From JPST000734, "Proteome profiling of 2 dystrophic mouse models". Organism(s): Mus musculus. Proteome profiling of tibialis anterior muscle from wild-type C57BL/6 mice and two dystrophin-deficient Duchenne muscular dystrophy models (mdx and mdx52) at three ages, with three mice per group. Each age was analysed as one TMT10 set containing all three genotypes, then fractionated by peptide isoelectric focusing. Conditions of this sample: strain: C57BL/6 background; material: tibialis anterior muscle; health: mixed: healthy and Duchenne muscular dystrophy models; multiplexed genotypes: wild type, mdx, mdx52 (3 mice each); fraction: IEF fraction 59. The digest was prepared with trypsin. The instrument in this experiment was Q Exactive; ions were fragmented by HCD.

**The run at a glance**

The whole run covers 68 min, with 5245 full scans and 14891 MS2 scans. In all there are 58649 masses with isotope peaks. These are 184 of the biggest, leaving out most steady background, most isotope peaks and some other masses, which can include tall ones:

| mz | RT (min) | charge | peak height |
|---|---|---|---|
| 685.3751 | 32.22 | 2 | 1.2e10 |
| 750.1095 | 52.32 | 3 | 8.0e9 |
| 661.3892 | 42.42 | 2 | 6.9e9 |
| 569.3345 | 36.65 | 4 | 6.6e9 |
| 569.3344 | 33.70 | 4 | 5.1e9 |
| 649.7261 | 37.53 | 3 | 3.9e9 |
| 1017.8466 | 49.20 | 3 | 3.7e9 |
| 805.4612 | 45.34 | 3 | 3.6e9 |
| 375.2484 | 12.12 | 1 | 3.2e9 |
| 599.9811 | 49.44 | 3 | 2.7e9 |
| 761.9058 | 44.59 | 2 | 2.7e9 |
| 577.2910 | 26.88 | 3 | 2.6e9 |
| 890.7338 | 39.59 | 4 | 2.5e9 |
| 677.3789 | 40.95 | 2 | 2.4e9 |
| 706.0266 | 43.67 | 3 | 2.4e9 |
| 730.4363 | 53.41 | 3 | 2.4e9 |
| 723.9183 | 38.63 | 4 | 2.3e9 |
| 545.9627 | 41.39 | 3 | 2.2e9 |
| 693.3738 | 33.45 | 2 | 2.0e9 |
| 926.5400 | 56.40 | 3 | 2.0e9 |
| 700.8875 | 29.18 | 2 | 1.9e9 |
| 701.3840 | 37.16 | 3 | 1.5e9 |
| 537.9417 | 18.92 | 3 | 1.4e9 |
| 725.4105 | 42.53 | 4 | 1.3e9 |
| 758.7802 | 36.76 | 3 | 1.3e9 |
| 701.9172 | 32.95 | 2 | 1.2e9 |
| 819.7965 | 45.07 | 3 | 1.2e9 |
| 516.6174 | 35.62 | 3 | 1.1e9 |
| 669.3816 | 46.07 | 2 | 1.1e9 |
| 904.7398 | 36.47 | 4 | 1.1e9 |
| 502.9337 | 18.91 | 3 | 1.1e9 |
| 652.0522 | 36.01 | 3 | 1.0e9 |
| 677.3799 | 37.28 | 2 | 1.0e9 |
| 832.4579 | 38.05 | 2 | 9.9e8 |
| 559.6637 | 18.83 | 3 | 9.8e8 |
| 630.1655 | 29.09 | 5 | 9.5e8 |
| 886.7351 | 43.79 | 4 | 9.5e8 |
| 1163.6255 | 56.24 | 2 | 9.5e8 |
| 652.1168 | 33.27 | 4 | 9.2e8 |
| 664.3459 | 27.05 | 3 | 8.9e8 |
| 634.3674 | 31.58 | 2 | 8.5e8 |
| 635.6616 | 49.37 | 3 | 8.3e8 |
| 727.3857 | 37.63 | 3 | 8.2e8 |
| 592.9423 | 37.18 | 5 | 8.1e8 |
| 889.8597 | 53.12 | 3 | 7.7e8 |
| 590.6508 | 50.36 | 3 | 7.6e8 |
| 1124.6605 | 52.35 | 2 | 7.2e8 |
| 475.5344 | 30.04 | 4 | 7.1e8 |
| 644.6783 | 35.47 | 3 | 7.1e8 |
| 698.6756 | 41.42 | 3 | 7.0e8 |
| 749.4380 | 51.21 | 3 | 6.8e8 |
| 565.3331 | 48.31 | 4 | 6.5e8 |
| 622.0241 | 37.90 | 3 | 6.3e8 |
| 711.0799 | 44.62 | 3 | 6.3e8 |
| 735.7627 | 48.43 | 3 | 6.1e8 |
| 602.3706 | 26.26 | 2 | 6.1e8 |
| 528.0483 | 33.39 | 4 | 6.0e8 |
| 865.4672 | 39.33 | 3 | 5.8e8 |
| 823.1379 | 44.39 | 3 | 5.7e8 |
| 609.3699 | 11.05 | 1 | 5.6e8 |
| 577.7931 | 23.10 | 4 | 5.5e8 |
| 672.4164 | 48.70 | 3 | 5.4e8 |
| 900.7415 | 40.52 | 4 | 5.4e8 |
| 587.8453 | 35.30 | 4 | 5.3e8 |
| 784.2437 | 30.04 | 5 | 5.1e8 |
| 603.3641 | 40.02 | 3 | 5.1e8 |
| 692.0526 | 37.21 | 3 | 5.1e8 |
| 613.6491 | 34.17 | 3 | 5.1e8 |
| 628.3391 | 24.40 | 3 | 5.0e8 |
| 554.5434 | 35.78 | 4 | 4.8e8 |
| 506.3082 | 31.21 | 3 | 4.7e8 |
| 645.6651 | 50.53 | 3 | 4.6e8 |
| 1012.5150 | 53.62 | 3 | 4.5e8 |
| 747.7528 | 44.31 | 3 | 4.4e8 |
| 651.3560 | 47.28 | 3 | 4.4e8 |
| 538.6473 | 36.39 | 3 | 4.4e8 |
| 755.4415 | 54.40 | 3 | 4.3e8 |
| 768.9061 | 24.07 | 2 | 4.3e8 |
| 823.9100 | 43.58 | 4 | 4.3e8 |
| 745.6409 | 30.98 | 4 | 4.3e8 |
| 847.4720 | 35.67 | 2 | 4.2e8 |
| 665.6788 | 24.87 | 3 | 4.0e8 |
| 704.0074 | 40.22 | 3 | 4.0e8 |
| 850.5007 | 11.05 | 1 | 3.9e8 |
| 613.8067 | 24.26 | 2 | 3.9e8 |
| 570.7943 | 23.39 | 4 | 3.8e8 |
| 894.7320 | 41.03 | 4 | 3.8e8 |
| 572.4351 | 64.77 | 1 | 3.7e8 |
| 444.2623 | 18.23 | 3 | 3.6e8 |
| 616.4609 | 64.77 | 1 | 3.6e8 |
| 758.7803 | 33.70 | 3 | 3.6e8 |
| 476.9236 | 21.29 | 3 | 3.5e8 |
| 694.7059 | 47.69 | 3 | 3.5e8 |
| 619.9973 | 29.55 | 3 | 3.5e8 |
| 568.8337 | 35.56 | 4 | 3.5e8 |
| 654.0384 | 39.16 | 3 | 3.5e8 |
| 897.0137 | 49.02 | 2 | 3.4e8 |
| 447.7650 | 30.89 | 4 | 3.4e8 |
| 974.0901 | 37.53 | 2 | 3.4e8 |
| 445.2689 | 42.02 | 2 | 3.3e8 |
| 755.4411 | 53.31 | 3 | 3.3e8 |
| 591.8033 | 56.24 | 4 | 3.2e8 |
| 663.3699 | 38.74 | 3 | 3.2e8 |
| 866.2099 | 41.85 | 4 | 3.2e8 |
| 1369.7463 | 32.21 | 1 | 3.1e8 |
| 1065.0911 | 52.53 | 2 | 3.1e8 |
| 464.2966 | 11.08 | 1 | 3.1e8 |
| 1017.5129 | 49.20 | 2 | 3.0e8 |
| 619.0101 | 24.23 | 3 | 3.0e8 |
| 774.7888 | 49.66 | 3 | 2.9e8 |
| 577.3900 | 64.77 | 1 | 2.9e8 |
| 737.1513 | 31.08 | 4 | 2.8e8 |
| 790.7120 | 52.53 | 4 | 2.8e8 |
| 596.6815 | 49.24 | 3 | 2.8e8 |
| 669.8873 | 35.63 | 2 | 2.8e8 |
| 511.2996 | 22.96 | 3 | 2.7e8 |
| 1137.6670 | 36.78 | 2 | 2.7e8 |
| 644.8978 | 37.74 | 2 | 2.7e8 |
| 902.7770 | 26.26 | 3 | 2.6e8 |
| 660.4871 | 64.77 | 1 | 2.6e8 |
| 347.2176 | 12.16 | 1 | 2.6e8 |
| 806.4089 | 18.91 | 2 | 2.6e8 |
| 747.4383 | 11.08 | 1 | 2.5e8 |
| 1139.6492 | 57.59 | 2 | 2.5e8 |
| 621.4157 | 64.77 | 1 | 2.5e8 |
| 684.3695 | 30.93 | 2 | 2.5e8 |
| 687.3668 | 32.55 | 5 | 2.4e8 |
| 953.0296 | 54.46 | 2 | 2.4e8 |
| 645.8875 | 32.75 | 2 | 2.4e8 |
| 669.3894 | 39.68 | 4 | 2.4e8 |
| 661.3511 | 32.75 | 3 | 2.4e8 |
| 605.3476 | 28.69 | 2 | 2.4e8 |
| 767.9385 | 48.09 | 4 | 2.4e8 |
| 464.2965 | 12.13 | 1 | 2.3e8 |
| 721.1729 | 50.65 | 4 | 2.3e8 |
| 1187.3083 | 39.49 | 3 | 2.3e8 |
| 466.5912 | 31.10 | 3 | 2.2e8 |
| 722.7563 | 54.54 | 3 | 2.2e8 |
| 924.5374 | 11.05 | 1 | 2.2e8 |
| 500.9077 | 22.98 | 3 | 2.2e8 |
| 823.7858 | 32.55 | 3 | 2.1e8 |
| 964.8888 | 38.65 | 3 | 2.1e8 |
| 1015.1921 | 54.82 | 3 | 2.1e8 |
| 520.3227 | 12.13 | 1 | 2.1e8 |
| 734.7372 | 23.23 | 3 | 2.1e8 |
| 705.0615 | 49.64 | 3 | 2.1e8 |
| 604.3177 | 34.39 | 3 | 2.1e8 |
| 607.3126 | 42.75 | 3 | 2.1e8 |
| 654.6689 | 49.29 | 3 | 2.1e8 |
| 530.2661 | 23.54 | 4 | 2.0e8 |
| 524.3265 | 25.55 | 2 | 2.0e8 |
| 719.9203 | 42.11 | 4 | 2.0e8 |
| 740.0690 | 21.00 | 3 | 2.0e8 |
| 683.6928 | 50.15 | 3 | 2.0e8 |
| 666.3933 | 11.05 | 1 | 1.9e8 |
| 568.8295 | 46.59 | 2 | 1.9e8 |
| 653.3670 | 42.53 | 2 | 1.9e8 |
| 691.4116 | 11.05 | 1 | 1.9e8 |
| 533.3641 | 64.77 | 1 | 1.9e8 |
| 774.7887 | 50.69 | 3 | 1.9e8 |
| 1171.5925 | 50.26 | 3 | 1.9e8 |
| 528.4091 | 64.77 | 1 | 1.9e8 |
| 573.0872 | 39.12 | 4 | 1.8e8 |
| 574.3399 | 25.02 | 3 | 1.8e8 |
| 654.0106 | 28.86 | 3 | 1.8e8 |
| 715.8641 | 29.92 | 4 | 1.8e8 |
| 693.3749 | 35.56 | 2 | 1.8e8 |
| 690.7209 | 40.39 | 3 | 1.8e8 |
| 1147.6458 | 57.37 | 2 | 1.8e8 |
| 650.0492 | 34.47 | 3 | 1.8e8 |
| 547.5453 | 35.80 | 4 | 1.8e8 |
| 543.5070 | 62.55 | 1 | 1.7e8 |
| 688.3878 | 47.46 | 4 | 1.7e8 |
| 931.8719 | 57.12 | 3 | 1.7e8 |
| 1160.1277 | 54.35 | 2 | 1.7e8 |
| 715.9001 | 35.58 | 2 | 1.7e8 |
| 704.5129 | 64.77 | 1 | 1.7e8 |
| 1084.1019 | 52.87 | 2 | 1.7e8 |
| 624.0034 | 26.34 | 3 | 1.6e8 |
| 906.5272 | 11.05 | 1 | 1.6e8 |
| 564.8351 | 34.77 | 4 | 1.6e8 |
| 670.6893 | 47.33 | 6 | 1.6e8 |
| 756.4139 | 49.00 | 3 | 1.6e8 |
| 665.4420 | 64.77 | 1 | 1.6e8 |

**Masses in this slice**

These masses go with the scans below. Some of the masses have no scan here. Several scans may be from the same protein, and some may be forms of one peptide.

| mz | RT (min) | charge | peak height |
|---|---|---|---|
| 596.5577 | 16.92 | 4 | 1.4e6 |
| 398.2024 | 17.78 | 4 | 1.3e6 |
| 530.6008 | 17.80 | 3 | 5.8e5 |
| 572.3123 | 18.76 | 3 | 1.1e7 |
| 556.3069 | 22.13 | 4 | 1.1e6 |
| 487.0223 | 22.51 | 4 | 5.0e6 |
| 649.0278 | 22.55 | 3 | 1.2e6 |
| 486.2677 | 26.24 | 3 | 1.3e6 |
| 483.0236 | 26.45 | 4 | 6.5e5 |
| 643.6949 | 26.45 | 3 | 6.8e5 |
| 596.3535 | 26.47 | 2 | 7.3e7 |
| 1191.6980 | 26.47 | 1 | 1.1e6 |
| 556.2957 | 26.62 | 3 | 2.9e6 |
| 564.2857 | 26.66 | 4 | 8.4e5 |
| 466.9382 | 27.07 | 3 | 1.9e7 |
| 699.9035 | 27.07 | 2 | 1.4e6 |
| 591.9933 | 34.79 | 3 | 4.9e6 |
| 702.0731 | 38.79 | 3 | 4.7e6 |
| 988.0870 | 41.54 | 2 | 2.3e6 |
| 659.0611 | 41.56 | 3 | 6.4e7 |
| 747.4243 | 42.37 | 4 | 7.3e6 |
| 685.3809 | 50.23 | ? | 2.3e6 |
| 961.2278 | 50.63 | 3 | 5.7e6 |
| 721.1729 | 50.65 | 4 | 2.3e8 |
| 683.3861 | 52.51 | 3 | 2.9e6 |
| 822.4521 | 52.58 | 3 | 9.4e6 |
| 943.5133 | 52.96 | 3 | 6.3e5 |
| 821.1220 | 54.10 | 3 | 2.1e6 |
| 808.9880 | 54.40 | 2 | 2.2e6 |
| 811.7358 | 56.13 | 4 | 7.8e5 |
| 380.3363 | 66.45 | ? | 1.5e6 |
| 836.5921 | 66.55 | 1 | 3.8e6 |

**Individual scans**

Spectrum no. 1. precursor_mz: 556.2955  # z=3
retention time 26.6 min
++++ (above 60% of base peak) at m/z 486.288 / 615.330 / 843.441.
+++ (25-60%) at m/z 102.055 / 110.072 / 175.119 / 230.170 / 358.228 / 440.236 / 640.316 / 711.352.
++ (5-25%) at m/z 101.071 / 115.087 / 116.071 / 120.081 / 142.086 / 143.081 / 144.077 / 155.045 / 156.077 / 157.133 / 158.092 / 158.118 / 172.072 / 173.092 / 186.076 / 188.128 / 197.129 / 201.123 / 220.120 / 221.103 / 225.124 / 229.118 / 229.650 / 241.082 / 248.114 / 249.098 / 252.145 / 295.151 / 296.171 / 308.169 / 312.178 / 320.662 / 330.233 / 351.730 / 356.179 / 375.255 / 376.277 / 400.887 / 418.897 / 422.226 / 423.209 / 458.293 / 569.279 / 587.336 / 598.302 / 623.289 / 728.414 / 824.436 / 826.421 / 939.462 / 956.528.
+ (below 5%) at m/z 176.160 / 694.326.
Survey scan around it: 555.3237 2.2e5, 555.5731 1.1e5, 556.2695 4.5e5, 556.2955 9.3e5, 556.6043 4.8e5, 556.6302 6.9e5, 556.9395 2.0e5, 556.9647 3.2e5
First choice: (+229.16)-QQELDLAAEQHR (0.99)
Protein: Triple functional domain protein (Trio, Q0KL02)
Peak labels: 843.44 b5 | 615.33 b3 | 486.29 b2 | 175.12 y1 | 640.32 y5 | 711.35 y6 | 110.07 immonium H | 358.23 b1 | 230.17 intact tag | 102.06 immonium E | 440.24 y3 | 569.28 y4 | 229.12 internal-LD | 201.12 internal-LD-CO | 312.18 y2 | 587.34 a3 | 824.44 y7 | 939.46 y8 | 101.07 immonium Q | 598.30 b3-NH3 | 115.09 internal-AA-CO | 728.41 b4 | 330.23 a1 | 295.15 y2-NH3 | 826.42 b5-NH3 | 320.66 y5^2 | 158.09 y1-NH3 | 458.29 a2 | 422.23 y3-H2O | 956.53 b6 | 623.29 y5-NH3 | 143.08 internal-AA | 423.21 y3-NH3 | 356.18 y6^2 | 694.33 y6-NH3

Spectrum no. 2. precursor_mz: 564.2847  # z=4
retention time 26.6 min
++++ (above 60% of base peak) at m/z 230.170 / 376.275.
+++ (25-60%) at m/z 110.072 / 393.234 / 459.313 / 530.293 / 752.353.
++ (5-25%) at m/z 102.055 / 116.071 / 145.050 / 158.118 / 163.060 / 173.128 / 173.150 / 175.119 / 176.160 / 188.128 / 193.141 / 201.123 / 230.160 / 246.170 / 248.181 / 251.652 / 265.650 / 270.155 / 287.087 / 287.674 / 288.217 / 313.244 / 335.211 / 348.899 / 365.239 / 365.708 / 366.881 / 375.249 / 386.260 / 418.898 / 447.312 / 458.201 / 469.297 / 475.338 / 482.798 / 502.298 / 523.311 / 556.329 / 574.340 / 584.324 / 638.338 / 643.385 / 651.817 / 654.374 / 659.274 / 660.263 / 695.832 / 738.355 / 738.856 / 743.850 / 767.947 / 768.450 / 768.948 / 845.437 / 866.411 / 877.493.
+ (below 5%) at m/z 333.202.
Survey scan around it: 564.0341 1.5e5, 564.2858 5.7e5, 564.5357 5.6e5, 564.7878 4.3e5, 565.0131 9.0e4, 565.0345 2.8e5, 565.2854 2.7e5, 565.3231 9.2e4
First choice: (+229.16)-YHLSDGREDSNLDM(+15.99)K(+229.16) (0.99)
Protein: von Willebrand factor A domain-containing protein 5A (AW551984, Q8BGF0)
Peak labels: 230.17 intact tag | 376.28 y1 | 530.29 b2 | 459.31 y2-CH4SO | 393.23 b1 | 110.07 immonium H | 752.35 b11^2 | 574.34 y3-CH4SO | 651.82 b9^2 | 502.30 a2 | 265.65 b2^2 | 523.31 y2 | 845.44 b5 | 102.06 immonium E | 365.24 a1 | 638.34 y3 | 458.20 internal-DGRE | 365.71 b4^2 | 866.41 b13^2

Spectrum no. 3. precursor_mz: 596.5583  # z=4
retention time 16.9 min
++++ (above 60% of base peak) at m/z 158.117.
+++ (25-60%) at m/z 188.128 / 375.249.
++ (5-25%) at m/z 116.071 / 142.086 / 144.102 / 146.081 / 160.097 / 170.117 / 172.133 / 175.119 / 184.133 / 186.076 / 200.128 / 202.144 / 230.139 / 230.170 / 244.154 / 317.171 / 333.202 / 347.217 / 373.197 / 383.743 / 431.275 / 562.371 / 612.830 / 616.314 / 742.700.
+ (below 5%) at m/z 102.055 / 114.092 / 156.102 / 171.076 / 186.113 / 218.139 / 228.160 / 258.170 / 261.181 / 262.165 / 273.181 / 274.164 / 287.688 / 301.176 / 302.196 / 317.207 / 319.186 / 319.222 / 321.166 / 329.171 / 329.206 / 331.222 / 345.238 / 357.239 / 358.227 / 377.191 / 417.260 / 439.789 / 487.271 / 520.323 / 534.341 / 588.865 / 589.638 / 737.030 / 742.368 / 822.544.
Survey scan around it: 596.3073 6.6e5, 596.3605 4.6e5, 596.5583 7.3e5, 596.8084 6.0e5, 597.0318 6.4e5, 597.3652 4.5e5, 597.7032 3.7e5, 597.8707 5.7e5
First choice: (+229.16)-QEEERQEGGQSESFK(+229.16)R with an M+1 precursor (0.55); other (0.45)
Protein: Probable ATP-dependent RNA helicase DDX46 (Ddx46, Q569Z5), if the peptide is right
Peak labels: 230.17 intact tag | 175.12 y1 | 616.31 b3 | 383.74 y4^2 | 612.83 y9^2 | 487.27 b2 | 589.64 y13^3 | 358.23 b1 | 102.06 immonium E

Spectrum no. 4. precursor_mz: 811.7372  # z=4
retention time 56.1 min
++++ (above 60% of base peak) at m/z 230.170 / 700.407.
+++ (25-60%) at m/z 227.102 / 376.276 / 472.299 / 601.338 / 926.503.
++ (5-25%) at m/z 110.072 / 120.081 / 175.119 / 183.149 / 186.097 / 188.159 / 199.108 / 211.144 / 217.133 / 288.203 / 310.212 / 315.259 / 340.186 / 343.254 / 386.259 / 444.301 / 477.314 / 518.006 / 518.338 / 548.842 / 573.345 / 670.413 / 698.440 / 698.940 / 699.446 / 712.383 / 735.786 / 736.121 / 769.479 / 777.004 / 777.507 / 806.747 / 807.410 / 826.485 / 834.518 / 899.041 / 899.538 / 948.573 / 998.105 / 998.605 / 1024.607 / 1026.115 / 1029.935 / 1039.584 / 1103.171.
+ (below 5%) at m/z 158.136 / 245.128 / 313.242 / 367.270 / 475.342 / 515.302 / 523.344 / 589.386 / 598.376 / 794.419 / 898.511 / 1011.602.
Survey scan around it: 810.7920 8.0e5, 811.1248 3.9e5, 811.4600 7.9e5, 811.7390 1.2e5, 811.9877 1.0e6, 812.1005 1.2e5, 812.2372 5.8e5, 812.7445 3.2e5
First choice: (+229.16)-IEEVPELPLVVEDK(+229.16)VE(+14.02)GYK(+229.16)K(+229.16) (0.90)
Protein: Large ribosomal subunit protein uL4 (Rpl4, Q9D8E6)
Peak labels: 230.17 intact tag | 700.41 b4 | 601.34 b3 | 926.50 b6 | 376.28 y1 | 472.30 b2 | 227.10 internal-PE | 777.51 y7^2+i | 736.12 y13^3+i | 518.34 y7^3 | 183.15 internal-LP-CO | 343.25 b1 | 211.14 internal-LP | 1039.58 b7 | 948.57 y10^2 | 1103.17 y13^2 | 777.00 y7^2 | 315.26 a1 | 998.61 y11^2+i | 199.11 internal-PE-CO | 899.54 y9^2+i | 444.30 a2 | 310.21 internal-PLV | 735.79 y13^3 | 998.11 y11^2 | 834.52 y8^2 | 573.35 a3 | 899.04 y9^2 | 548.84 y5^2 | 340.19 internal-PEL | 477.31 y4^2 | 367.27 y2^2 | 898.51 a6 | 598.38 y6^2

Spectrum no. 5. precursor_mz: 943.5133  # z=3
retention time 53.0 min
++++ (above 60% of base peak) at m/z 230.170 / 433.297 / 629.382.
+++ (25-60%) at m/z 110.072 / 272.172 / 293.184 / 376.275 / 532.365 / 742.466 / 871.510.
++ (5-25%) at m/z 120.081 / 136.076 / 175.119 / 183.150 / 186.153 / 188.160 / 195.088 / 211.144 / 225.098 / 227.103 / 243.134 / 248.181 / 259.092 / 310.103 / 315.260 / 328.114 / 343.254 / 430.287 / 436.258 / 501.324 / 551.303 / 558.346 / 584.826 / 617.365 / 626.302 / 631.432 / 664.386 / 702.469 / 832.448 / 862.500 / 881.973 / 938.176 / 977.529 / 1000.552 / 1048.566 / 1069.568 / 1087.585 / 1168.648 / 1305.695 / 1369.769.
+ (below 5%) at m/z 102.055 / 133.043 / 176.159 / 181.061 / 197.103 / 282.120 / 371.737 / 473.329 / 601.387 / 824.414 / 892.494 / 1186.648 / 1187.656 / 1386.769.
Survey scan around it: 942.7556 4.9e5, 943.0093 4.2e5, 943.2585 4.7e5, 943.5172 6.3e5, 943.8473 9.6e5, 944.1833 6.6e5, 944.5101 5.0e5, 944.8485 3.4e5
First choice: (+229.16)-ISAGAIEESVLSHGTVADC(+57.02)AVVGK(+229.16) (0.99)
Protein: Acyl-CoA synthetase short-chain family member 3, mitochondrial (Acss3, Q14DH7)
Peak labels: 230.17 intact tag | 433.30 y2 | 629.38 b5 | 110.07 immonium H | 532.37 y3 | 742.47 b6 | 376.28 y1 | 871.51 b7 | 343.25 b1 | 1048.57 y8 | 430.29 b2 | 862.50 y6 | 1087.59 b9 | 631.43 y4 | 558.35 b4 | 1168.65 b10-H2O | 1000.55 b8 | 977.53 y7 | 1305.70 y11 | 1069.57 b9-H2O | 315.26 a1 | 195.09 internal-HG | 702.47 y5 | 225.10 internal-SH | 243.13 internal-IE | 881.97 b16-H2O^2 | 832.45 b15-H2O^2 | 501.32 b3 | 259.09 internal-EE | 473.33 a3 | 1187.66 b10+i | 601.39 a5 | 102.06 immonium E | 197.10 internal-SH-CO | 1186.65 b10 | 1386.77 b12 | 133.04 immonium C(cam) | 282.12 internal-SHG

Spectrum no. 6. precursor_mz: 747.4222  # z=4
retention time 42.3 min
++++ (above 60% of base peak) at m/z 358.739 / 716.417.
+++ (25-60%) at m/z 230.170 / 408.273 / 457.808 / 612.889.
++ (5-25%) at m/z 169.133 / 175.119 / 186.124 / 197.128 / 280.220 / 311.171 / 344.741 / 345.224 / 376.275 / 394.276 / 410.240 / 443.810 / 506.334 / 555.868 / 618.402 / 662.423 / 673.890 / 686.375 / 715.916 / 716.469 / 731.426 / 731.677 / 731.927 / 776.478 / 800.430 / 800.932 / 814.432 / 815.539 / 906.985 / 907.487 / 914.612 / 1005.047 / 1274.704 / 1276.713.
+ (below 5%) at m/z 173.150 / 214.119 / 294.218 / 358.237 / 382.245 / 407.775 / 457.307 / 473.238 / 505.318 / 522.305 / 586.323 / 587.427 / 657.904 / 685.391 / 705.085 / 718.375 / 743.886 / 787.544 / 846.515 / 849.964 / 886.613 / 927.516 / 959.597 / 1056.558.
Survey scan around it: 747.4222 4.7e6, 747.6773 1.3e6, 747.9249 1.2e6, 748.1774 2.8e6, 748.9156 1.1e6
First choice: (+229.16)-K(+229.16)EVVPVNVLDAQEEM(+15.99)K(+229.16)EVAR (0.90)
Protein: Bifunctional glutamate/proline--tRNA ligase (Eprs1, Q8CGC7)
Peak labels: 358.74 b2^2 | 408.27 b3^2 | 457.81 b4^2 | 230.17 intact tag | 612.89 b7^2 | 686.38 y10-CH4SO^2 | 731.68 precursor-CH4SO^4+i | 311.17 internal-PVN | 914.61 b4 | 175.12 y1 | 662.42 b8^2 | 555.87 b6^2 | 815.54 b3 | 731.93 precursor-CH4SO^4+2i | 731.43 precursor-CH4SO^4 | 506.33 b5^2 | 776.48 b10^2 | 410.24 internal-VPVN | 345.22 y3 | 716.47 b2 | 886.61 a4 | 294.22 b1^2 | 787.54 a3 | 718.38 y10^2 | 587.43 b1

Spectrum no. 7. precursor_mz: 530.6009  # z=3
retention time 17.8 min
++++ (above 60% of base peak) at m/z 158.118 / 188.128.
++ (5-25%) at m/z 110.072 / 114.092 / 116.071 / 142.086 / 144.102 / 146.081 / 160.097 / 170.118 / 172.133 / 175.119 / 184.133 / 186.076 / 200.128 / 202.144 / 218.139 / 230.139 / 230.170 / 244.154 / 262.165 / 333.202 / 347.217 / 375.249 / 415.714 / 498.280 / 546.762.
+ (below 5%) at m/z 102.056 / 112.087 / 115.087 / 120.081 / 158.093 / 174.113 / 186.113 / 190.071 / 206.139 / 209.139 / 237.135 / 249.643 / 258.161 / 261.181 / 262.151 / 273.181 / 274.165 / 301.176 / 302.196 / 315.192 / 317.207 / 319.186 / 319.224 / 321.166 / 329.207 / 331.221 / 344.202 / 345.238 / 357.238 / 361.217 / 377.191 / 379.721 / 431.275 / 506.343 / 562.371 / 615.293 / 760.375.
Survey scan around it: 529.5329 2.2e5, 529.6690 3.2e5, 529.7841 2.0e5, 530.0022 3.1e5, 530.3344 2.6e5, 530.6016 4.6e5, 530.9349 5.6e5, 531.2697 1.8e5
First choice: (+229.16)-ERAEDFDHVSR (0.99)
Protein: OTU domain-containing protein 4 (Otud4, B2RRE7)
Peak labels: 546.76 b7^2 | 415.71 b5^2 | 498.28 y4 | 110.07 immonium H | 175.12 y1 | 230.17 intact tag | 102.06 immonium E | 120.08 immonium F | 361.22 y3 | 262.15 y2 | 158.09 y1-NH3 | 258.16 b2^2 | 615.29 b8^2 | 331.22 a1 | 112.09 immonium R-NH3 | 249.64 y4^2 | 760.38 y6

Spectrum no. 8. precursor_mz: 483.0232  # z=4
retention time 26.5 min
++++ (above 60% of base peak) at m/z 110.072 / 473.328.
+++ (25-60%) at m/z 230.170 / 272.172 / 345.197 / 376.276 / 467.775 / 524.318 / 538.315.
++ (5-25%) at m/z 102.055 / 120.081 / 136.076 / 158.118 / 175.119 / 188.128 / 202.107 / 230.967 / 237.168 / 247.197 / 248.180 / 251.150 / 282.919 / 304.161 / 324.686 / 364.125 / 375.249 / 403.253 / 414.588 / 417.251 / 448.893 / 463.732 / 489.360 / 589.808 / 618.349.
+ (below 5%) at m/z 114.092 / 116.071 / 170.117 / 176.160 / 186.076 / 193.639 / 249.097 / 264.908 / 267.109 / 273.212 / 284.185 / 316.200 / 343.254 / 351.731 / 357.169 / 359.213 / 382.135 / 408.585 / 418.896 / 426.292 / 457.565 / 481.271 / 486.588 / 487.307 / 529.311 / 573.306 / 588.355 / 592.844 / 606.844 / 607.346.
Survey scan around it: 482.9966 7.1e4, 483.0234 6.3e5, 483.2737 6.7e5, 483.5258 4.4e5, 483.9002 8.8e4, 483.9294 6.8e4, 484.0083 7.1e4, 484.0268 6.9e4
First choice: (+229.16)-N(+0.98)K(+229.16)MEIHEDPK(+229.16) (0.99)
Protein: Myosin-binding protein C, fast-type (Mybpc2, Q5XKE0)
Peak labels: 110.07 immonium H | 473.33 y2 | 230.17 intact tag | 376.28 y1 | 538.32 b5^2 | 345.20 b1 | 237.17 y2^2 | 417.25 b3^2 | 102.06 immonium E | 618.35 internal-K(+229.16)ME | 251.15 internal-IH | 364.13 internal-HED-H2O | 588.36 y3 | 267.11 internal-HE | 351.73 b2^2 | 382.14 internal-HED | 607.35 b6^2+i | 249.10 internal-HE-H2O | 606.84 b6^2 | 529.31 b5-H2O^2

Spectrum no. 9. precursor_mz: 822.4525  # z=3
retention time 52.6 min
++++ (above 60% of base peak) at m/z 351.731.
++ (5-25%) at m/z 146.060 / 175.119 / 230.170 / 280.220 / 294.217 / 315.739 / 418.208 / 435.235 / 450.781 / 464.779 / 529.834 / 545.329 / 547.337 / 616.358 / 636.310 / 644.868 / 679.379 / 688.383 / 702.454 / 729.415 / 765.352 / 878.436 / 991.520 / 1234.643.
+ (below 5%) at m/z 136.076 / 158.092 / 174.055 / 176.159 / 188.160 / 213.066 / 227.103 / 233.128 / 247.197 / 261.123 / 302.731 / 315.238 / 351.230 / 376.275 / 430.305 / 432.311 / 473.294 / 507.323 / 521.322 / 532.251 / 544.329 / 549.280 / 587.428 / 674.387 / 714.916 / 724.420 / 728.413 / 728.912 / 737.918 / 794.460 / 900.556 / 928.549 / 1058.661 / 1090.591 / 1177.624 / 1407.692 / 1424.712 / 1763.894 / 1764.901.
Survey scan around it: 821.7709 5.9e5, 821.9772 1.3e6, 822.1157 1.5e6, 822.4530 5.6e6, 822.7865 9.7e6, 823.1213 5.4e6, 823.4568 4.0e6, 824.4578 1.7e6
First choice: (+229.16)-K(+229.16)DPELW(+3.99)GSVLLESNPYR (0.90)
Protein: Clathrin heavy chain 1 (Cltc, Q68FD5)
Peak labels: 351.73 b2^2 | 464.78 b4^2 | 230.17 intact tag | 702.45 b2 | 636.31 y5 | 878.44 y7 | 679.38 b8-H2O^2 | 175.12 y1 | 991.52 y8 | 418.21 y3-NH3 | 644.87 b7^2 | 616.36 b6^2 | 688.38 b8^2 | 765.35 y6 | 294.22 b1^2 | 729.42 b9-H2O^2+i | 435.24 y3 | 1234.64 y11 | 737.92 b9^2 | 233.13 internal-PY-CO | 728.91 b9-H2O^2 | 1764.90 y15+i | 521.32 b5^2 | 587.43 b1 | 261.12 internal-PY | 136.08 immonium Y | 794.46 b10^2 | 928.55 b4 | 532.25 y4-NH3 | 1177.62 y10 | 1763.89 y15 | 227.10 internal-PE | 158.09 y1-NH3 | 1090.59 y9 | 1407.69 y12-NH3 | 1424.71 y12 | 900.56 a4 | 549.28 y4

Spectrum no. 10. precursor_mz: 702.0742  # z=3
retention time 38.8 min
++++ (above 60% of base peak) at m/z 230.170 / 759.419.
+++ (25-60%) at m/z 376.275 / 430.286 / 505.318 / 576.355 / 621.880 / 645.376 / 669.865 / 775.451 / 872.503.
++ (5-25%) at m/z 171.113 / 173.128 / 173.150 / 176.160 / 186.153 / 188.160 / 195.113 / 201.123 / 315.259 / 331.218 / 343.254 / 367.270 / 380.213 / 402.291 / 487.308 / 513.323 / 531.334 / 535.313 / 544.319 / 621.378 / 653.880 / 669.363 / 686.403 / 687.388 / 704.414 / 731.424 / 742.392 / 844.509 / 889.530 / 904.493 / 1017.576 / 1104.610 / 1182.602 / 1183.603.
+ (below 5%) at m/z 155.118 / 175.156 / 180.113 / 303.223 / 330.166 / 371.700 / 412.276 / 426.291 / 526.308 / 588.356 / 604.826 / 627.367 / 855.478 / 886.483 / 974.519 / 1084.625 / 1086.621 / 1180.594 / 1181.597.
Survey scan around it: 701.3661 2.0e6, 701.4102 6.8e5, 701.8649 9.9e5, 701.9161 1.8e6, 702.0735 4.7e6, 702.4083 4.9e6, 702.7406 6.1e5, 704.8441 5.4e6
First choice: TVTNNLK(+229.16)SLEAQAEK(+229.16) (0.99)
Protein: Tropomyosin alpha-1 chain (Tpm1, P58771)
Peak labels: 230.17 intact tag | 376.28 y1 | 576.36 y3 | 505.32 y2 | 775.45 y5 | 904.49 y6 | 704.41 y4 | 173.13 a2 | 544.32 b8^2 | 1104.61 y8 | 687.39 y4-NH3 | 535.31 b8-H2O^2 | 201.12 b2 | 487.31 y2-H2O | 686.40 y4-H2O | 1017.58 y7 | 886.48 y6-H2O | 330.17 internal-SLE

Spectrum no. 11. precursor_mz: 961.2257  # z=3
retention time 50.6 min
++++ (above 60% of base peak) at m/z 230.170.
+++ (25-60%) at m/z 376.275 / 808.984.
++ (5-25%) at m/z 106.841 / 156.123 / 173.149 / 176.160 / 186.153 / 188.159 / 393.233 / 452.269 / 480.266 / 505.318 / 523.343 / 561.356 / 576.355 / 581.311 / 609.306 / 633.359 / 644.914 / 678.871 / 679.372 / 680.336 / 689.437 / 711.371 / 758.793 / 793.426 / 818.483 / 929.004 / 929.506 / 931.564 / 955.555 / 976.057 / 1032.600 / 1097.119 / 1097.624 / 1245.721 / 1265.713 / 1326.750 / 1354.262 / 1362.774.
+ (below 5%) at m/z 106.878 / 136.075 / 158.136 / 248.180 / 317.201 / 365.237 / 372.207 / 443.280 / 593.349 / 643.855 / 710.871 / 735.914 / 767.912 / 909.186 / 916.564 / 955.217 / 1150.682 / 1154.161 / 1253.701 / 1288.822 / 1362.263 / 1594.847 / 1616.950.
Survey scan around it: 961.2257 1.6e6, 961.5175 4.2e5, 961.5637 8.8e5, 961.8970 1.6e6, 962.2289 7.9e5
First choice: (+229.16)-YSEALK(+229.16)DAQEK(+229.16)LELAEK(+229.16) (0.99)
Protein: Tropomyosin alpha-1 chain (Tpm1, P58771) (or a close relative)
Peak labels: 230.17 intact tag | 376.28 y1 | 808.98 y10^2 | 1265.71 b7 | 633.36 b7^2 | 576.36 y3 | 689.44 y4 | 609.31 b3 | 505.32 y2 | 644.91 y7^2 | 393.23 b1 | 818.48 y5 | 976.06 b11^2 | 1097.62 b13^2+i | 931.56 y6 | 955.56 precursor-NH3^3 | 480.27 b2 | 1032.60 b12^2 | 1097.12 b13^2 | 793.43 b5 | 452.27 a2 | 581.31 a3 | 1616.95 y10 | 1150.68 b6 | 365.24 a1 | 1288.82 y7 | 955.22 precursor-H2O^3 | 1253.70 b16^2 | 136.08 immonium Y

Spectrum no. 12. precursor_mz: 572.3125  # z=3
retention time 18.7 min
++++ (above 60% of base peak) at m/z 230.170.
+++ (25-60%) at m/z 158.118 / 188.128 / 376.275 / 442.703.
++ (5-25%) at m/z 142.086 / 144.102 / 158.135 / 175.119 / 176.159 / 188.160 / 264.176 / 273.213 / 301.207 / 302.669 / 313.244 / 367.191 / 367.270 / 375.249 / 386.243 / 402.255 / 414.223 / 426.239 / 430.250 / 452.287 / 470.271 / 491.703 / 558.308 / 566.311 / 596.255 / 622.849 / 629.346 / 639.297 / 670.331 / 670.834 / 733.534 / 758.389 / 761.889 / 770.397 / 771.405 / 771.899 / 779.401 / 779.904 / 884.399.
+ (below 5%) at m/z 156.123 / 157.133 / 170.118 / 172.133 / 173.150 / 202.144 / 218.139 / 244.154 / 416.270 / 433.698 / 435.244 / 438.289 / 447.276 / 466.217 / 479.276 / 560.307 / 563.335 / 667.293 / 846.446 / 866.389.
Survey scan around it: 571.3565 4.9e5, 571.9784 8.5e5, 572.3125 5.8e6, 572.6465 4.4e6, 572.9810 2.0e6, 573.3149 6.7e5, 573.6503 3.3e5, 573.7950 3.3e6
First choice: unidentified

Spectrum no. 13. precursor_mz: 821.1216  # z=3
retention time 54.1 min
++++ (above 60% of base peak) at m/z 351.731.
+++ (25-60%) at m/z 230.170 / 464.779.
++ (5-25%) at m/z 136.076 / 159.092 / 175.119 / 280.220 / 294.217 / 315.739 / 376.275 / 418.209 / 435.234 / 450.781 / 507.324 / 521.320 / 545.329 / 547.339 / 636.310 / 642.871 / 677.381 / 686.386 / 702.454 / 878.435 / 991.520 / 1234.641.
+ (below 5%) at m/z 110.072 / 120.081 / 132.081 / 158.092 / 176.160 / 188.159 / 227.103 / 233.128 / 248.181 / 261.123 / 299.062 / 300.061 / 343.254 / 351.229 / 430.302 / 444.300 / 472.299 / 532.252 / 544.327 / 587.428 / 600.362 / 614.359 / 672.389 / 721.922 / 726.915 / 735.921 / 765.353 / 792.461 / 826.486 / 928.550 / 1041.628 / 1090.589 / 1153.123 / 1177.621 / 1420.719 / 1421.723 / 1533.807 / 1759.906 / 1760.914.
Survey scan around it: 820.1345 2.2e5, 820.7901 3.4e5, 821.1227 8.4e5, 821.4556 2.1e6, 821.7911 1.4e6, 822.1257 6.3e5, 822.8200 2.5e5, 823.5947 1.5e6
Against scan 9, the neutral mass is about 3.99 Da lighter. Shared peaks include that scan's y3, y5, y6, y7, y8, y9, y10 and y11. Shifted by that mass, divided by the ion's charge: scan 9's b6^2 to 614.36, b7^2 to 642.87, b8^2 to 686.39, b9^2 to 735.92, b10^2 to 792.46.
First choice: (+229.16)-K(+229.16)DPELWGSVLLESNPYR (0.99)
Protein: Clathrin heavy chain 1 (Cltc, Q68FD5)
Peak labels: 351.73 b2^2 | 464.78 b4^2 | 230.17 intact tag | 702.45 b2 | 636.31 y5 | 521.32 b5^2 | 175.12 y1 | 686.39 b8^2 | 878.44 y7 | 677.38 b8-H2O^2 | 159.09 immonium W | 991.52 y8 | 1234.64 y11 | 418.21 y3-NH3 | 642.87 b7^2 | 435.23 y3 | 294.22 b1^2 | 136.08 immonium Y | 1760.91 y15+i | 765.35 y6 | 614.36 b6^2 | 587.43 b1 | 735.92 b9^2 | 233.13 internal-PY-CO | 928.55 b4 | 726.92 b9-H2O^2 | 1421.72 y12+i | 792.46 b10^2 | 1420.72 y12 | 1759.91 y15 | 1041.63 b5 | 532.25 y4-NH3 | 158.09 y1-NH3 | 1177.62 y10 | 227.10 internal-PE | 261.12 internal-PY | 1533.81 y13 | 1090.59 y9

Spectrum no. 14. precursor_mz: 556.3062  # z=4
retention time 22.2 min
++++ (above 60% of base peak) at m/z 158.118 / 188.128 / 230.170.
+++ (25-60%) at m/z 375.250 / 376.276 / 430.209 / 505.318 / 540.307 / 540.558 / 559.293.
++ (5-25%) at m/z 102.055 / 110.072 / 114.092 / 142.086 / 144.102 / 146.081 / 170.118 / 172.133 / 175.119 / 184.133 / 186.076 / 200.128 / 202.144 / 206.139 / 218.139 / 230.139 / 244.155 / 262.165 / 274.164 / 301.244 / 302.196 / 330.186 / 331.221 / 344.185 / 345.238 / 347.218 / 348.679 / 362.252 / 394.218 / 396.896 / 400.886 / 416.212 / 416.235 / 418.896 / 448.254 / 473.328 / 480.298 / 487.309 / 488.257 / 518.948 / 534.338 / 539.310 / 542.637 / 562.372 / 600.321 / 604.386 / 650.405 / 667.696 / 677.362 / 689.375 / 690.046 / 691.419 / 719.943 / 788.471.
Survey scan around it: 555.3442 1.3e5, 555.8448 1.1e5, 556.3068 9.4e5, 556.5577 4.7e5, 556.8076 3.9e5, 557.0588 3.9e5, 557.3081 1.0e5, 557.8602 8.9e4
First choice: (+229.16)-ADRDGDK(+229.16)M(+15.99)APSVEK(+229.16) (0.99)
Protein: Cytoplasmic dynein 1 heavy chain 1 (Dync1h1, Q9JHU4)
Peak labels: 230.17 intact tag | 540.56 precursor-CH4SO^4+i | 540.31 precursor-CH4SO^4 | 430.21 b6^2 | 376.28 y1 | 505.32 y2 | 788.47 y5 | 691.42 y4 | 416.24 b2 | 244.16 y2-H2O^2 | 604.39 y3 | 344.19 b4^2 | 102.06 immonium E | 600.32 b7-NH3^2 | 487.31 y2-H2O

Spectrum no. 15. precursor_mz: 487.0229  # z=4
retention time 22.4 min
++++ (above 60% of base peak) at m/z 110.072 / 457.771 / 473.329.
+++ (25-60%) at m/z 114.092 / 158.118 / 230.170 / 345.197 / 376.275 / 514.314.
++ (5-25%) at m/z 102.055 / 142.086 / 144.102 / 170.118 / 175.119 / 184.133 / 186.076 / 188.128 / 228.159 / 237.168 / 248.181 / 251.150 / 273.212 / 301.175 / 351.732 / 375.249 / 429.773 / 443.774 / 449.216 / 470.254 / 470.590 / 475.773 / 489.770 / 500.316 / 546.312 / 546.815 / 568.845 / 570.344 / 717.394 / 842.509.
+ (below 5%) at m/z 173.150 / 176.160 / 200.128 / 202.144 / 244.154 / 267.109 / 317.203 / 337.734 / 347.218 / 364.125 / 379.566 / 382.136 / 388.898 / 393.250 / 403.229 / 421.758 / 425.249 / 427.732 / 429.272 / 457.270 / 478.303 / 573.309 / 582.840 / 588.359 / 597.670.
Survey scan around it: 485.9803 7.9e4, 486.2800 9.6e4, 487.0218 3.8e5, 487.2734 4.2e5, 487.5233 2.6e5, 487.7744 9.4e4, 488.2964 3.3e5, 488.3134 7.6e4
Relative to scan 8, the neutral mass is about 16.00 Da heavier. Recurring here: that scan's b1, b2^2, y1, y2, y2^2 and y3. Shifted by that mass, divided by the ion's charge: that scan's b3^2 to 425.25, b5^2 to 546.31.
First choice: (+229.16)-N(+0.98)K(+229.16)M(+15.99)EIHEDPK(+229.16) (0.99)
Protein: Myosin-binding protein C, fast-type (Mybpc2, Q5XKE0)
Peak labels: 473.33 y2 | 110.07 immonium H | 230.17 intact tag | 376.28 y1 | 345.20 b1 | 489.77 b4^2 | 237.17 y2^2 | 102.06 immonium E | 546.82 b5^2+i | 570.34 y3-H2O | 351.73 b2^2 | 546.31 b5^2 | 717.39 y4 | 364.13 internal-HED-H2O | 382.14 internal-HED | 588.36 y3 | 425.25 b3^2 | 317.20 a1 | 427.73 y5^2

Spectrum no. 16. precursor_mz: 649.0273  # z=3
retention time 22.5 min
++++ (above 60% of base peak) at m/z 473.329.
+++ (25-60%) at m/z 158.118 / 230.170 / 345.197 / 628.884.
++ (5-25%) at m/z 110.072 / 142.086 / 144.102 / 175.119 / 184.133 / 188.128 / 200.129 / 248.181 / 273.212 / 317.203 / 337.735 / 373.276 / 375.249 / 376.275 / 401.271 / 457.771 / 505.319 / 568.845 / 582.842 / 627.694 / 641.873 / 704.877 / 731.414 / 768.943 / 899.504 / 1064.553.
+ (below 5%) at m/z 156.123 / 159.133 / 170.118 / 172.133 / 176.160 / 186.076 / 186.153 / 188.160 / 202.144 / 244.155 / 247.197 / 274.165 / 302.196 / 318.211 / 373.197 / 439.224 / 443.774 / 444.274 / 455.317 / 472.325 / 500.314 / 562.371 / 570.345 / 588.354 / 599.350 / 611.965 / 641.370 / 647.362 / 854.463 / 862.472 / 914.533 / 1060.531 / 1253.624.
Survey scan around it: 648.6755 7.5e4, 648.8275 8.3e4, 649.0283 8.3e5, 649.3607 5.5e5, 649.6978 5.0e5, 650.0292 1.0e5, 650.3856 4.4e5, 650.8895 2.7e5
Same neutral mass as scan 15, at another charge and at about the same time. The peaks in common include that scan's b1, y1, y2 and y3.
First choice: (+229.16)-N(+0.98)K(+229.16)M(+15.99)EIHEDPK(+229.16) (0.98)
Protein: Myosin-binding protein C, fast-type (Mybpc2, Q5XKE0)
Peak labels: 473.33 y2 | 230.17 intact tag | 345.20 b1 | 376.28 y1 | 627.69 precursor-CH4SO^3 | 110.07 immonium H | 317.20 a1 | 570.35 y3-H2O | 455.32 y2-H2O | 854.46 y5 | 588.35 y3 | 914.53 b4-CH4SO

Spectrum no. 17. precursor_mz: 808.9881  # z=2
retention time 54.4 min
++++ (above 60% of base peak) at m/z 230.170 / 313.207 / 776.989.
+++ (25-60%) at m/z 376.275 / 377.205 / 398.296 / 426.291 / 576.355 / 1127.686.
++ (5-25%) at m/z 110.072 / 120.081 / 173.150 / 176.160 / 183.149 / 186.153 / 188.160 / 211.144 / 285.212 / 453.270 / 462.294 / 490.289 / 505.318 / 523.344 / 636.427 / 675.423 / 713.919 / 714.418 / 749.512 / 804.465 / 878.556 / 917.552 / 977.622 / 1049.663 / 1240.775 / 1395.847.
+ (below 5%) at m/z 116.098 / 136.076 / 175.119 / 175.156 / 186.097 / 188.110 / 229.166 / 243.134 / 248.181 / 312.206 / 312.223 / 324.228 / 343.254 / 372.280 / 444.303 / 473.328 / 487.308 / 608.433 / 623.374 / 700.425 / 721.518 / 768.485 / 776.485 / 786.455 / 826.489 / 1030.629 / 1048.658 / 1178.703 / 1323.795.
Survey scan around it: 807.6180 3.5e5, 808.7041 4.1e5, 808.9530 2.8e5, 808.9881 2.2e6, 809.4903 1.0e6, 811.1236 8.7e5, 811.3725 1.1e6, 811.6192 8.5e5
First choice: (+229.16)-M(+15.99)LPLLEVAEK(+229.16) (0.99)
Protein: Olfactomedin-like protein 3 (Olfml3, Q8BK62)
Peak labels: 230.17 intact tag | 776.99 precursor-CH4SO^2 | 376.28 y1 | 426.29 b2-CH4SO | 377.21 b1 | 1127.69 y8 | 576.36 y3 | 675.42 y4 | 804.47 y5 | 636.43 b4-CH4SO | 505.32 y2 | 878.56 b6-CH4SO | 490.29 b2 | 917.55 y6 | 462.29 a2 | 749.51 b5-CH4SO | 523.34 b3-CH4SO | 977.62 b7-CH4SO | 1240.78 y9 | 453.27 internal-PLLE | 786.46 y5-H2O | 324.23 internal-LPL | 1048.66 b8-CH4SO | 1030.63 y7 | 487.31 y2-H2O | 623.37 internal-PLLEVA | 700.43 b4

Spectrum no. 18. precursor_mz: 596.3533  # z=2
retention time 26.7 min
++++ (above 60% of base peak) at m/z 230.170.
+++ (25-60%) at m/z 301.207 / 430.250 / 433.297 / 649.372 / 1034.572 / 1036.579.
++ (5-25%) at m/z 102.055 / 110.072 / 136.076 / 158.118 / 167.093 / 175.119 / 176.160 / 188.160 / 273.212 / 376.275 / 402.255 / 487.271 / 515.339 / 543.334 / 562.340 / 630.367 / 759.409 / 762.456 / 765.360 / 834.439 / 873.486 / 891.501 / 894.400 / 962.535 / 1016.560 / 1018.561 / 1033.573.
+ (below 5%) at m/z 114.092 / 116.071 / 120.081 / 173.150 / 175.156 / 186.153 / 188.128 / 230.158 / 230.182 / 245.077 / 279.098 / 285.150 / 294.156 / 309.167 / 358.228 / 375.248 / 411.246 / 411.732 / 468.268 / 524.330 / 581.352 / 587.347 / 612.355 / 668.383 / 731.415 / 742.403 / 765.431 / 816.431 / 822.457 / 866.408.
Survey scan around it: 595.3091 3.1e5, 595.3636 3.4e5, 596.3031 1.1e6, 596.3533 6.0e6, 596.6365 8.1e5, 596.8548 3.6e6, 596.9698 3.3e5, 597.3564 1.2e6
First choice: (+229.16)-AELSEGK(+229.16) (0.99)
Protein: Tropomyosin alpha-1 chain (Tpm1, P58771)
Peak labels: 230.17 intact tag | 430.25 b2 | 433.30 y2 | 301.21 b1 | 649.37 y4 | 543.33 b3 | 273.21 a1 | 762.46 y5 | 759.41 b5 | 402.26 a2 | 630.37 b4 | 376.28 y1 | 891.50 y6 | 562.34 y3 | 515.34 a3 | 102.06 immonium E | 873.49 y6-H2O | 816.43 b6 | 731.42 a5 | 612.36 b4-H2O | 587.35 precursor-H2O^2

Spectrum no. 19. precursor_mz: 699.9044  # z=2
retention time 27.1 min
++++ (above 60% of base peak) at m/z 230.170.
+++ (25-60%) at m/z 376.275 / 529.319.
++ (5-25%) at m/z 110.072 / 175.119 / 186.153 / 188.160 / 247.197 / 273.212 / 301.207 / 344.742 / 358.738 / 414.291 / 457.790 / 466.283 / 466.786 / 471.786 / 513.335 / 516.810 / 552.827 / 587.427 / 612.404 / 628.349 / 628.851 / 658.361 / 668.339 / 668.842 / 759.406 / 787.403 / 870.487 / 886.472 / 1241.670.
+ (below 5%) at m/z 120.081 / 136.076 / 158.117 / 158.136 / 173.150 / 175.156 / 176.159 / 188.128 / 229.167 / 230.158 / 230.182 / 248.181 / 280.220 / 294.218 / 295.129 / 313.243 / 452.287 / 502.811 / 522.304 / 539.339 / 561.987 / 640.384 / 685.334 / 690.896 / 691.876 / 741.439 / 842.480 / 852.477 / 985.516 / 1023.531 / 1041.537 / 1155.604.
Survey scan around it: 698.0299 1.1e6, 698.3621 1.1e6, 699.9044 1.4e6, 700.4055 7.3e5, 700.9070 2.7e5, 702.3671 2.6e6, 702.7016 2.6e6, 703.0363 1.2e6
First choice: (+229.16)-ALDEEVHK(+229.16) (0.99)
Protein: Glutamine--fructose-6-phosphate aminotransferase [isomerizing] 1 (Gfpt1, P47856)
Peak labels: 230.17 intact tag | 376.28 y1 | 529.32 b3 | 787.40 b5 | 513.34 y2 | 301.21 b1 | 886.47 b6 | 658.36 b4 | 273.21 a1 | 870.49 y5 | 612.40 y3 | 110.07 immonium H | 414.29 b2 | 759.41 a5 | 741.44 y4 | 690.90 precursor-H2O^2 | 985.52 y6 | 852.48 y5-H2O | 1023.53 b7

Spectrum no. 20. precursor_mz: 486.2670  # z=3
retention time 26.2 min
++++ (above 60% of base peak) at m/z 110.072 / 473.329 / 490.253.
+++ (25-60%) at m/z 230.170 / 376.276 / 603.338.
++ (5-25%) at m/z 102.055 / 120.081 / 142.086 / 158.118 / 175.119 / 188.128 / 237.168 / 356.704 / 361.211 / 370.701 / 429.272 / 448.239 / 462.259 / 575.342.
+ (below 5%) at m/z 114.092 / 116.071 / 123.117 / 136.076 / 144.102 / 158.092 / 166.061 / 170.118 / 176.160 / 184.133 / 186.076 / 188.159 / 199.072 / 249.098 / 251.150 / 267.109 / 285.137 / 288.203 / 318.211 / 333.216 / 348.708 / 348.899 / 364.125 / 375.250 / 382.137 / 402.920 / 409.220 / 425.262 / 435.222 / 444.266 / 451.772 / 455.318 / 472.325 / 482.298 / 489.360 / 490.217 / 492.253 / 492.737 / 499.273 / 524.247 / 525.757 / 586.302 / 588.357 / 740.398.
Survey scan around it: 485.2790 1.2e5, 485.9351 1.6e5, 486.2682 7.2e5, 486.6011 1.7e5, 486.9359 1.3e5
Against scan 8, this peptide measures about 472.28 Da lighter. Recurring here: that scan's y1, y2, y2^2 and y3. Moved by the same mass, divided by the ion's charge: that scan's b6^2 to 370.70 (b4^2 here).
First choice: (+229.16)-MEIHEDPK(+229.16) (0.99)
Protein: Myosin-binding protein C, fast-type (Mybpc2, Q5XKE0)
Peak labels: 110.07 immonium H | 473.33 y2 | 490.25 b2 | 230.17 intact tag | 603.34 b3 | 376.28 y1 | 462.26 a2 | 575.34 a3 | 361.21 b1 | 237.17 y2^2 | 370.70 b4^2 | 102.06 immonium E | 364.13 internal-HED-H2O | 251.15 internal-IH | 333.22 a1 | 382.14 internal-HED | 267.11 internal-HE | 492.74 b6^2 | 249.10 internal-HE-H2O | 588.36 y3 | 435.22 b5^2 | 455.32 y2-H2O | 740.40 b4

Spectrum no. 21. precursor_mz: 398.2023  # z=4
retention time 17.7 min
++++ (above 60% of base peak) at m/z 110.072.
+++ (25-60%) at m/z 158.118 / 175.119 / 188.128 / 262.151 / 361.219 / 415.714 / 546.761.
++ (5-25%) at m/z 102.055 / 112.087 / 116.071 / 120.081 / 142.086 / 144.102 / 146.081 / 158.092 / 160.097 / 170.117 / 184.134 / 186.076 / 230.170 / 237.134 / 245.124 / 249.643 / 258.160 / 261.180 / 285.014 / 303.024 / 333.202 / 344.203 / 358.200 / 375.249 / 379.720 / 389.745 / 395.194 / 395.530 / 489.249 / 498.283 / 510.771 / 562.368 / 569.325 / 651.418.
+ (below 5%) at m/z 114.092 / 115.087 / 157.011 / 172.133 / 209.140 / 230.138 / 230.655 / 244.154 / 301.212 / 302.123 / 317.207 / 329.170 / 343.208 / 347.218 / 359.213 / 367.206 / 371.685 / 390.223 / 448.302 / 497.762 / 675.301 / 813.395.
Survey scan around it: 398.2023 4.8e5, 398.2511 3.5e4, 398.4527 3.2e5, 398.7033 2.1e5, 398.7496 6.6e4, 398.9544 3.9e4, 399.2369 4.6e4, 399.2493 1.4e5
The same neutral mass as scan 7, in a different charge state and at about the same time. Recurring here: that scan's b2^2, b5^2, b7^2, y1, y2, y3, y4 and y4^2.
First choice: (+229.16)-ERAEDFDHVSR (0.99)
Protein: OTU domain-containing protein 4 (Otud4, B2RRE7)
Peak labels: 110.07 immonium H | 415.71 b5^2 | 262.15 y2 | 546.76 b7^2 | 361.22 y3 | 175.12 y1 | 120.08 immonium F | 498.28 y4 | 245.12 y2-NH3 | 258.16 b2^2 | 358.20 b4^2 | 102.06 immonium E | 249.64 y4^2 | 158.09 y1-NH3 | 569.33 b3-NH3 | 230.17 intact tag | 112.09 immonium R-NH3 | 489.25 b6^2 | 237.13 internal-HV | 359.21 b1 | 209.14 internal-HV-CO | 813.40 b5-NH3 | 371.69 y6-H2O^2 | 343.21 y3-H2O

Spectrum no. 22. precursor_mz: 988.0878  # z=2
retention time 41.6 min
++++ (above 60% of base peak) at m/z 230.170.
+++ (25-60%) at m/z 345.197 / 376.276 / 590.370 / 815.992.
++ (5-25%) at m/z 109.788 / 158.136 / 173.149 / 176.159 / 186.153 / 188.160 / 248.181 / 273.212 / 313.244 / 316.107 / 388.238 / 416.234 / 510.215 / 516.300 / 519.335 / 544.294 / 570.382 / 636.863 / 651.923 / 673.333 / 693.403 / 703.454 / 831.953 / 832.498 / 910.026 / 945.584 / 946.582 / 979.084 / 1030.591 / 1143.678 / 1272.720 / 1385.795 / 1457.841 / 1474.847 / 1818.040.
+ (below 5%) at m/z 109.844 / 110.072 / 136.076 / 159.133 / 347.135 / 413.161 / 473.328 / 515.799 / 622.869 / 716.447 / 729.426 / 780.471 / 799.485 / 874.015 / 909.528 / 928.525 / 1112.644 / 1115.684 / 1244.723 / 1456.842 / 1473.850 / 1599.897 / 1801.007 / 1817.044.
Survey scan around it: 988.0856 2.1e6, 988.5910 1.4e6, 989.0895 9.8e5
First choice: (+229.16)-DAQEK(+229.16)LELAE(+14.02)K(+229.16) (0.90)
Protein: Tropomyosin alpha-1 chain (Tpm1, P58771) (or a close relative)
Peak labels: 230.17 intact tag | 376.28 y1 | 815.99 y10^2 | 345.20 b1 | 590.37 y3 | 703.45 y4 | 519.34 y2 | 636.86 b7^2 | 1272.72 b7 | 651.92 y7^2 | 673.33 b4 | 416.23 b2 | 544.29 b3 | 1030.59 b5 | 1385.80 b8 | 832.50 y5 | 946.58 y6+i | 945.58 y6 | 979.08 precursor-H2O^2 | 516.30 a3 | 388.24 a2 | 693.40 b8^2 | 1143.68 b6 | 1456.84 b9 | 1244.72 a7 | 515.80 b5^2 | 1599.90 b10 | 716.45 y8^2 | 1115.68 a6 | 780.47 y9^2

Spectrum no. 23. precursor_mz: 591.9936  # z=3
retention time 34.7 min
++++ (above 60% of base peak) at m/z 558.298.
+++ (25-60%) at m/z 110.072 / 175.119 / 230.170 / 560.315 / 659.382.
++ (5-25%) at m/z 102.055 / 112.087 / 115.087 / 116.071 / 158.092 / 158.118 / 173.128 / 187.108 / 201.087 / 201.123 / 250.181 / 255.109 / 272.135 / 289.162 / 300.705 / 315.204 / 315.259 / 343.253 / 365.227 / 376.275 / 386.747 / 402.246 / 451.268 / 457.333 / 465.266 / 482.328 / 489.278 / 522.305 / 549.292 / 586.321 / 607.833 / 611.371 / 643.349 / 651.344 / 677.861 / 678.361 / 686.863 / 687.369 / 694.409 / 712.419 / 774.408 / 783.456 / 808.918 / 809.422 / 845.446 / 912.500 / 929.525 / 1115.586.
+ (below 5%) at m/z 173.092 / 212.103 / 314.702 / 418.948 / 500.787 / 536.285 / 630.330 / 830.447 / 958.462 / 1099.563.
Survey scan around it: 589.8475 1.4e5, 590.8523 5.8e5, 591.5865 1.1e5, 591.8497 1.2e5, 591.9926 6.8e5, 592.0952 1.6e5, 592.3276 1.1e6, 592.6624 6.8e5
First choice: (+229.16)-LRETAEADVASLNR (0.99)
Protein: a variant or close relative of Tropomyosin alpha-1 chain (Tpm1, P58771)
Peak labels: 558.30 b8^2 | 175.12 y1 | 659.38 y6 | 230.17 intact tag | 560.32 y5 | 465.27 b6^2 | 607.83 b9^2 | 489.28 y4 | 102.06 immonium E | 272.14 y2-NH3 | 643.35 b10^2 | 845.45 y8 | 783.46 b5-NH3 | 712.42 b4-NH3 | 173.13 internal-SL-CO | 250.18 b2^2 | 678.36 b11-H2O^2+i | 158.09 y1-NH3 | 774.41 y7 | 586.32 precursor-NH3^3 | 112.09 immonium R-NH3 | 677.86 b11-H2O^2 | 611.37 b3-NH3 | 1115.59 b8 | 402.25 y3 | 343.25 b1 | 687.37 b11^2+i | 482.33 b2-NH3 | 201.12 internal-SL | 289.16 y2 | 912.50 b6-NH3 | 201.09 internal-AE | 686.86 b11^2 | 929.53 b6 | 549.29 b8-H2O^2 | 365.23 b4^2 | 315.26 a1 | 173.09 internal-TA | 314.70 b3^2 | 500.79 b7^2

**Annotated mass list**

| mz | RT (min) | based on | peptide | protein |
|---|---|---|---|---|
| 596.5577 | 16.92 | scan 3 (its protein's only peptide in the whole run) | (+229.16)-QEEERQEGGQSESFK(+229.16)R with an M+1 precursor (uncertain) | Ddx46, if the peptide is right (rests on one peptide) |
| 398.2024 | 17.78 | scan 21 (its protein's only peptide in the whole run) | (+229.16)-ERAEDFDHVSR | Otud4 (rests on one peptide) |
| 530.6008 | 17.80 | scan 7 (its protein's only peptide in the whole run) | (+229.16)-ERAEDFDHVSR | Otud4 (rests on one peptide) |
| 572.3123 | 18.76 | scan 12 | no label | - |
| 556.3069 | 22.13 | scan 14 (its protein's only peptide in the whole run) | (+229.16)-ADRDGDK(+229.16)M(+15.99)APSVEK(+229.16) | Dync1h1 (rests on one peptide) |
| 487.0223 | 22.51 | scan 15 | (+229.16)-N(+0.98)K(+229.16)M(+15.99)EIHEDPK(+229.16) | Mybpc2 |
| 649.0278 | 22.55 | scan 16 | (+229.16)-N(+0.98)K(+229.16)M(+15.99)EIHEDPK(+229.16) | Mybpc2 |
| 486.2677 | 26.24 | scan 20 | (+229.16)-MEIHEDPK(+229.16) | Mybpc2 |
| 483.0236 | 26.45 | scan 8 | (+229.16)-N(+0.98)K(+229.16)MEIHEDPK(+229.16) | Mybpc2 |
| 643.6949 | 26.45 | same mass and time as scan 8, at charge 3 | (+229.16)-N(+0.98)K(+229.16)MEIHEDPK(+229.16) | Mybpc2 |
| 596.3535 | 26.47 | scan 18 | (+229.16)-AELSEGK(+229.16) | Tpm1 |
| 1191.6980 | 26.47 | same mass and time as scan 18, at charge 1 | (+229.16)-AELSEGK(+229.16) | Tpm1 |
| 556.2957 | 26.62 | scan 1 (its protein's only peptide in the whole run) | (+229.16)-QQELDLAAEQHR | Trio (rests on one peptide) |
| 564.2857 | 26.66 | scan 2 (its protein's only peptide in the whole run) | (+229.16)-YHLSDGREDSNLDM(+15.99)K(+229.16) | von Willebrand factor A domain-containing protein 5A (Q8BGF0) (rests on one peptide) |
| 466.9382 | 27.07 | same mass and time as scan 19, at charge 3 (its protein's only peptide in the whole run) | (+229.16)-ALDEEVHK(+229.16) | Gfpt1 (rests on one peptide) |
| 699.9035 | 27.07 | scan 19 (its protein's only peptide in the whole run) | (+229.16)-ALDEEVHK(+229.16) | Gfpt1 (rests on one peptide) |
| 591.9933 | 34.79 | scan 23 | (+229.16)-LRETAEADVASLNR | a variant or close relative of Tpm1 |
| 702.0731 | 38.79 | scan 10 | TVTNNLK(+229.16)SLEAQAEK(+229.16) | Tpm1 |
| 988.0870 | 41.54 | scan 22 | (+229.16)-DAQEK(+229.16)LELAE(+14.02)K(+229.16) | Tpm1 (or a close relative) |
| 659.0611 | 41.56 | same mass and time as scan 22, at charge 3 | (+229.16)-DAQEK(+229.16)LELAE(+14.02)K(+229.16) | Tpm1 (or a close relative) |
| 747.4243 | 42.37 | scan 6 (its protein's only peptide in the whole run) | (+229.16)-K(+229.16)EVVPVNVLDAQEEM(+15.99)K(+229.16)EVAR | Eprs1 (rests on one peptide) |
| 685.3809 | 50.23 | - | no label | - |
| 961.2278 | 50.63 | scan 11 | (+229.16)-YSEALK(+229.16)DAQEK(+229.16)LELAEK(+229.16) | Tpm1 (or a close relative) |
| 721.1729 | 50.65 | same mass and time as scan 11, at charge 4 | (+229.16)-YSEALK(+229.16)DAQEK(+229.16)LELAEK(+229.16) | Tpm1 (or a close relative) |
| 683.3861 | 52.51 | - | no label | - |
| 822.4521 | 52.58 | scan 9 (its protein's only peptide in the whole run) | (+229.16)-K(+229.16)DPELW(+3.99)GSVLLESNPYR | Cltc (rests on one peptide) |
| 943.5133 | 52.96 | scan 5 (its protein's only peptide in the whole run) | (+229.16)-ISAGAIEESVLSHGTVADC(+57.02)AVVGK(+229.16) | Acss3 (rests on one peptide) |
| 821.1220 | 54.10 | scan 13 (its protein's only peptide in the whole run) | (+229.16)-K(+229.16)DPELWGSVLLESNPYR | Cltc (rests on one peptide) |
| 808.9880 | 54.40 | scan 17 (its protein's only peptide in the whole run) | (+229.16)-M(+15.99)LPLLEVAEK(+229.16) | Olfml3 (rests on one peptide) |
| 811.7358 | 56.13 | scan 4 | (+229.16)-IEEVPELPLVVEDK(+229.16)VE(+14.02)GYK(+229.16)K(+229.16) | Rpl4 |
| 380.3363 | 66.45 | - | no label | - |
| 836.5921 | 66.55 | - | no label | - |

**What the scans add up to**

- Scans 8, 15, 16 and 20: 2 peptides of Myosin-binding protein C, fast-type (Mybpc2, Q5XKE0). These scans cover residues 1079-1088 of its 1136 residues.
- Scans 10, 11, 18, 22 and 23: 5 peptides of Tropomyosin alpha-1 chain (Tpm1, P58771) or of its close relatives.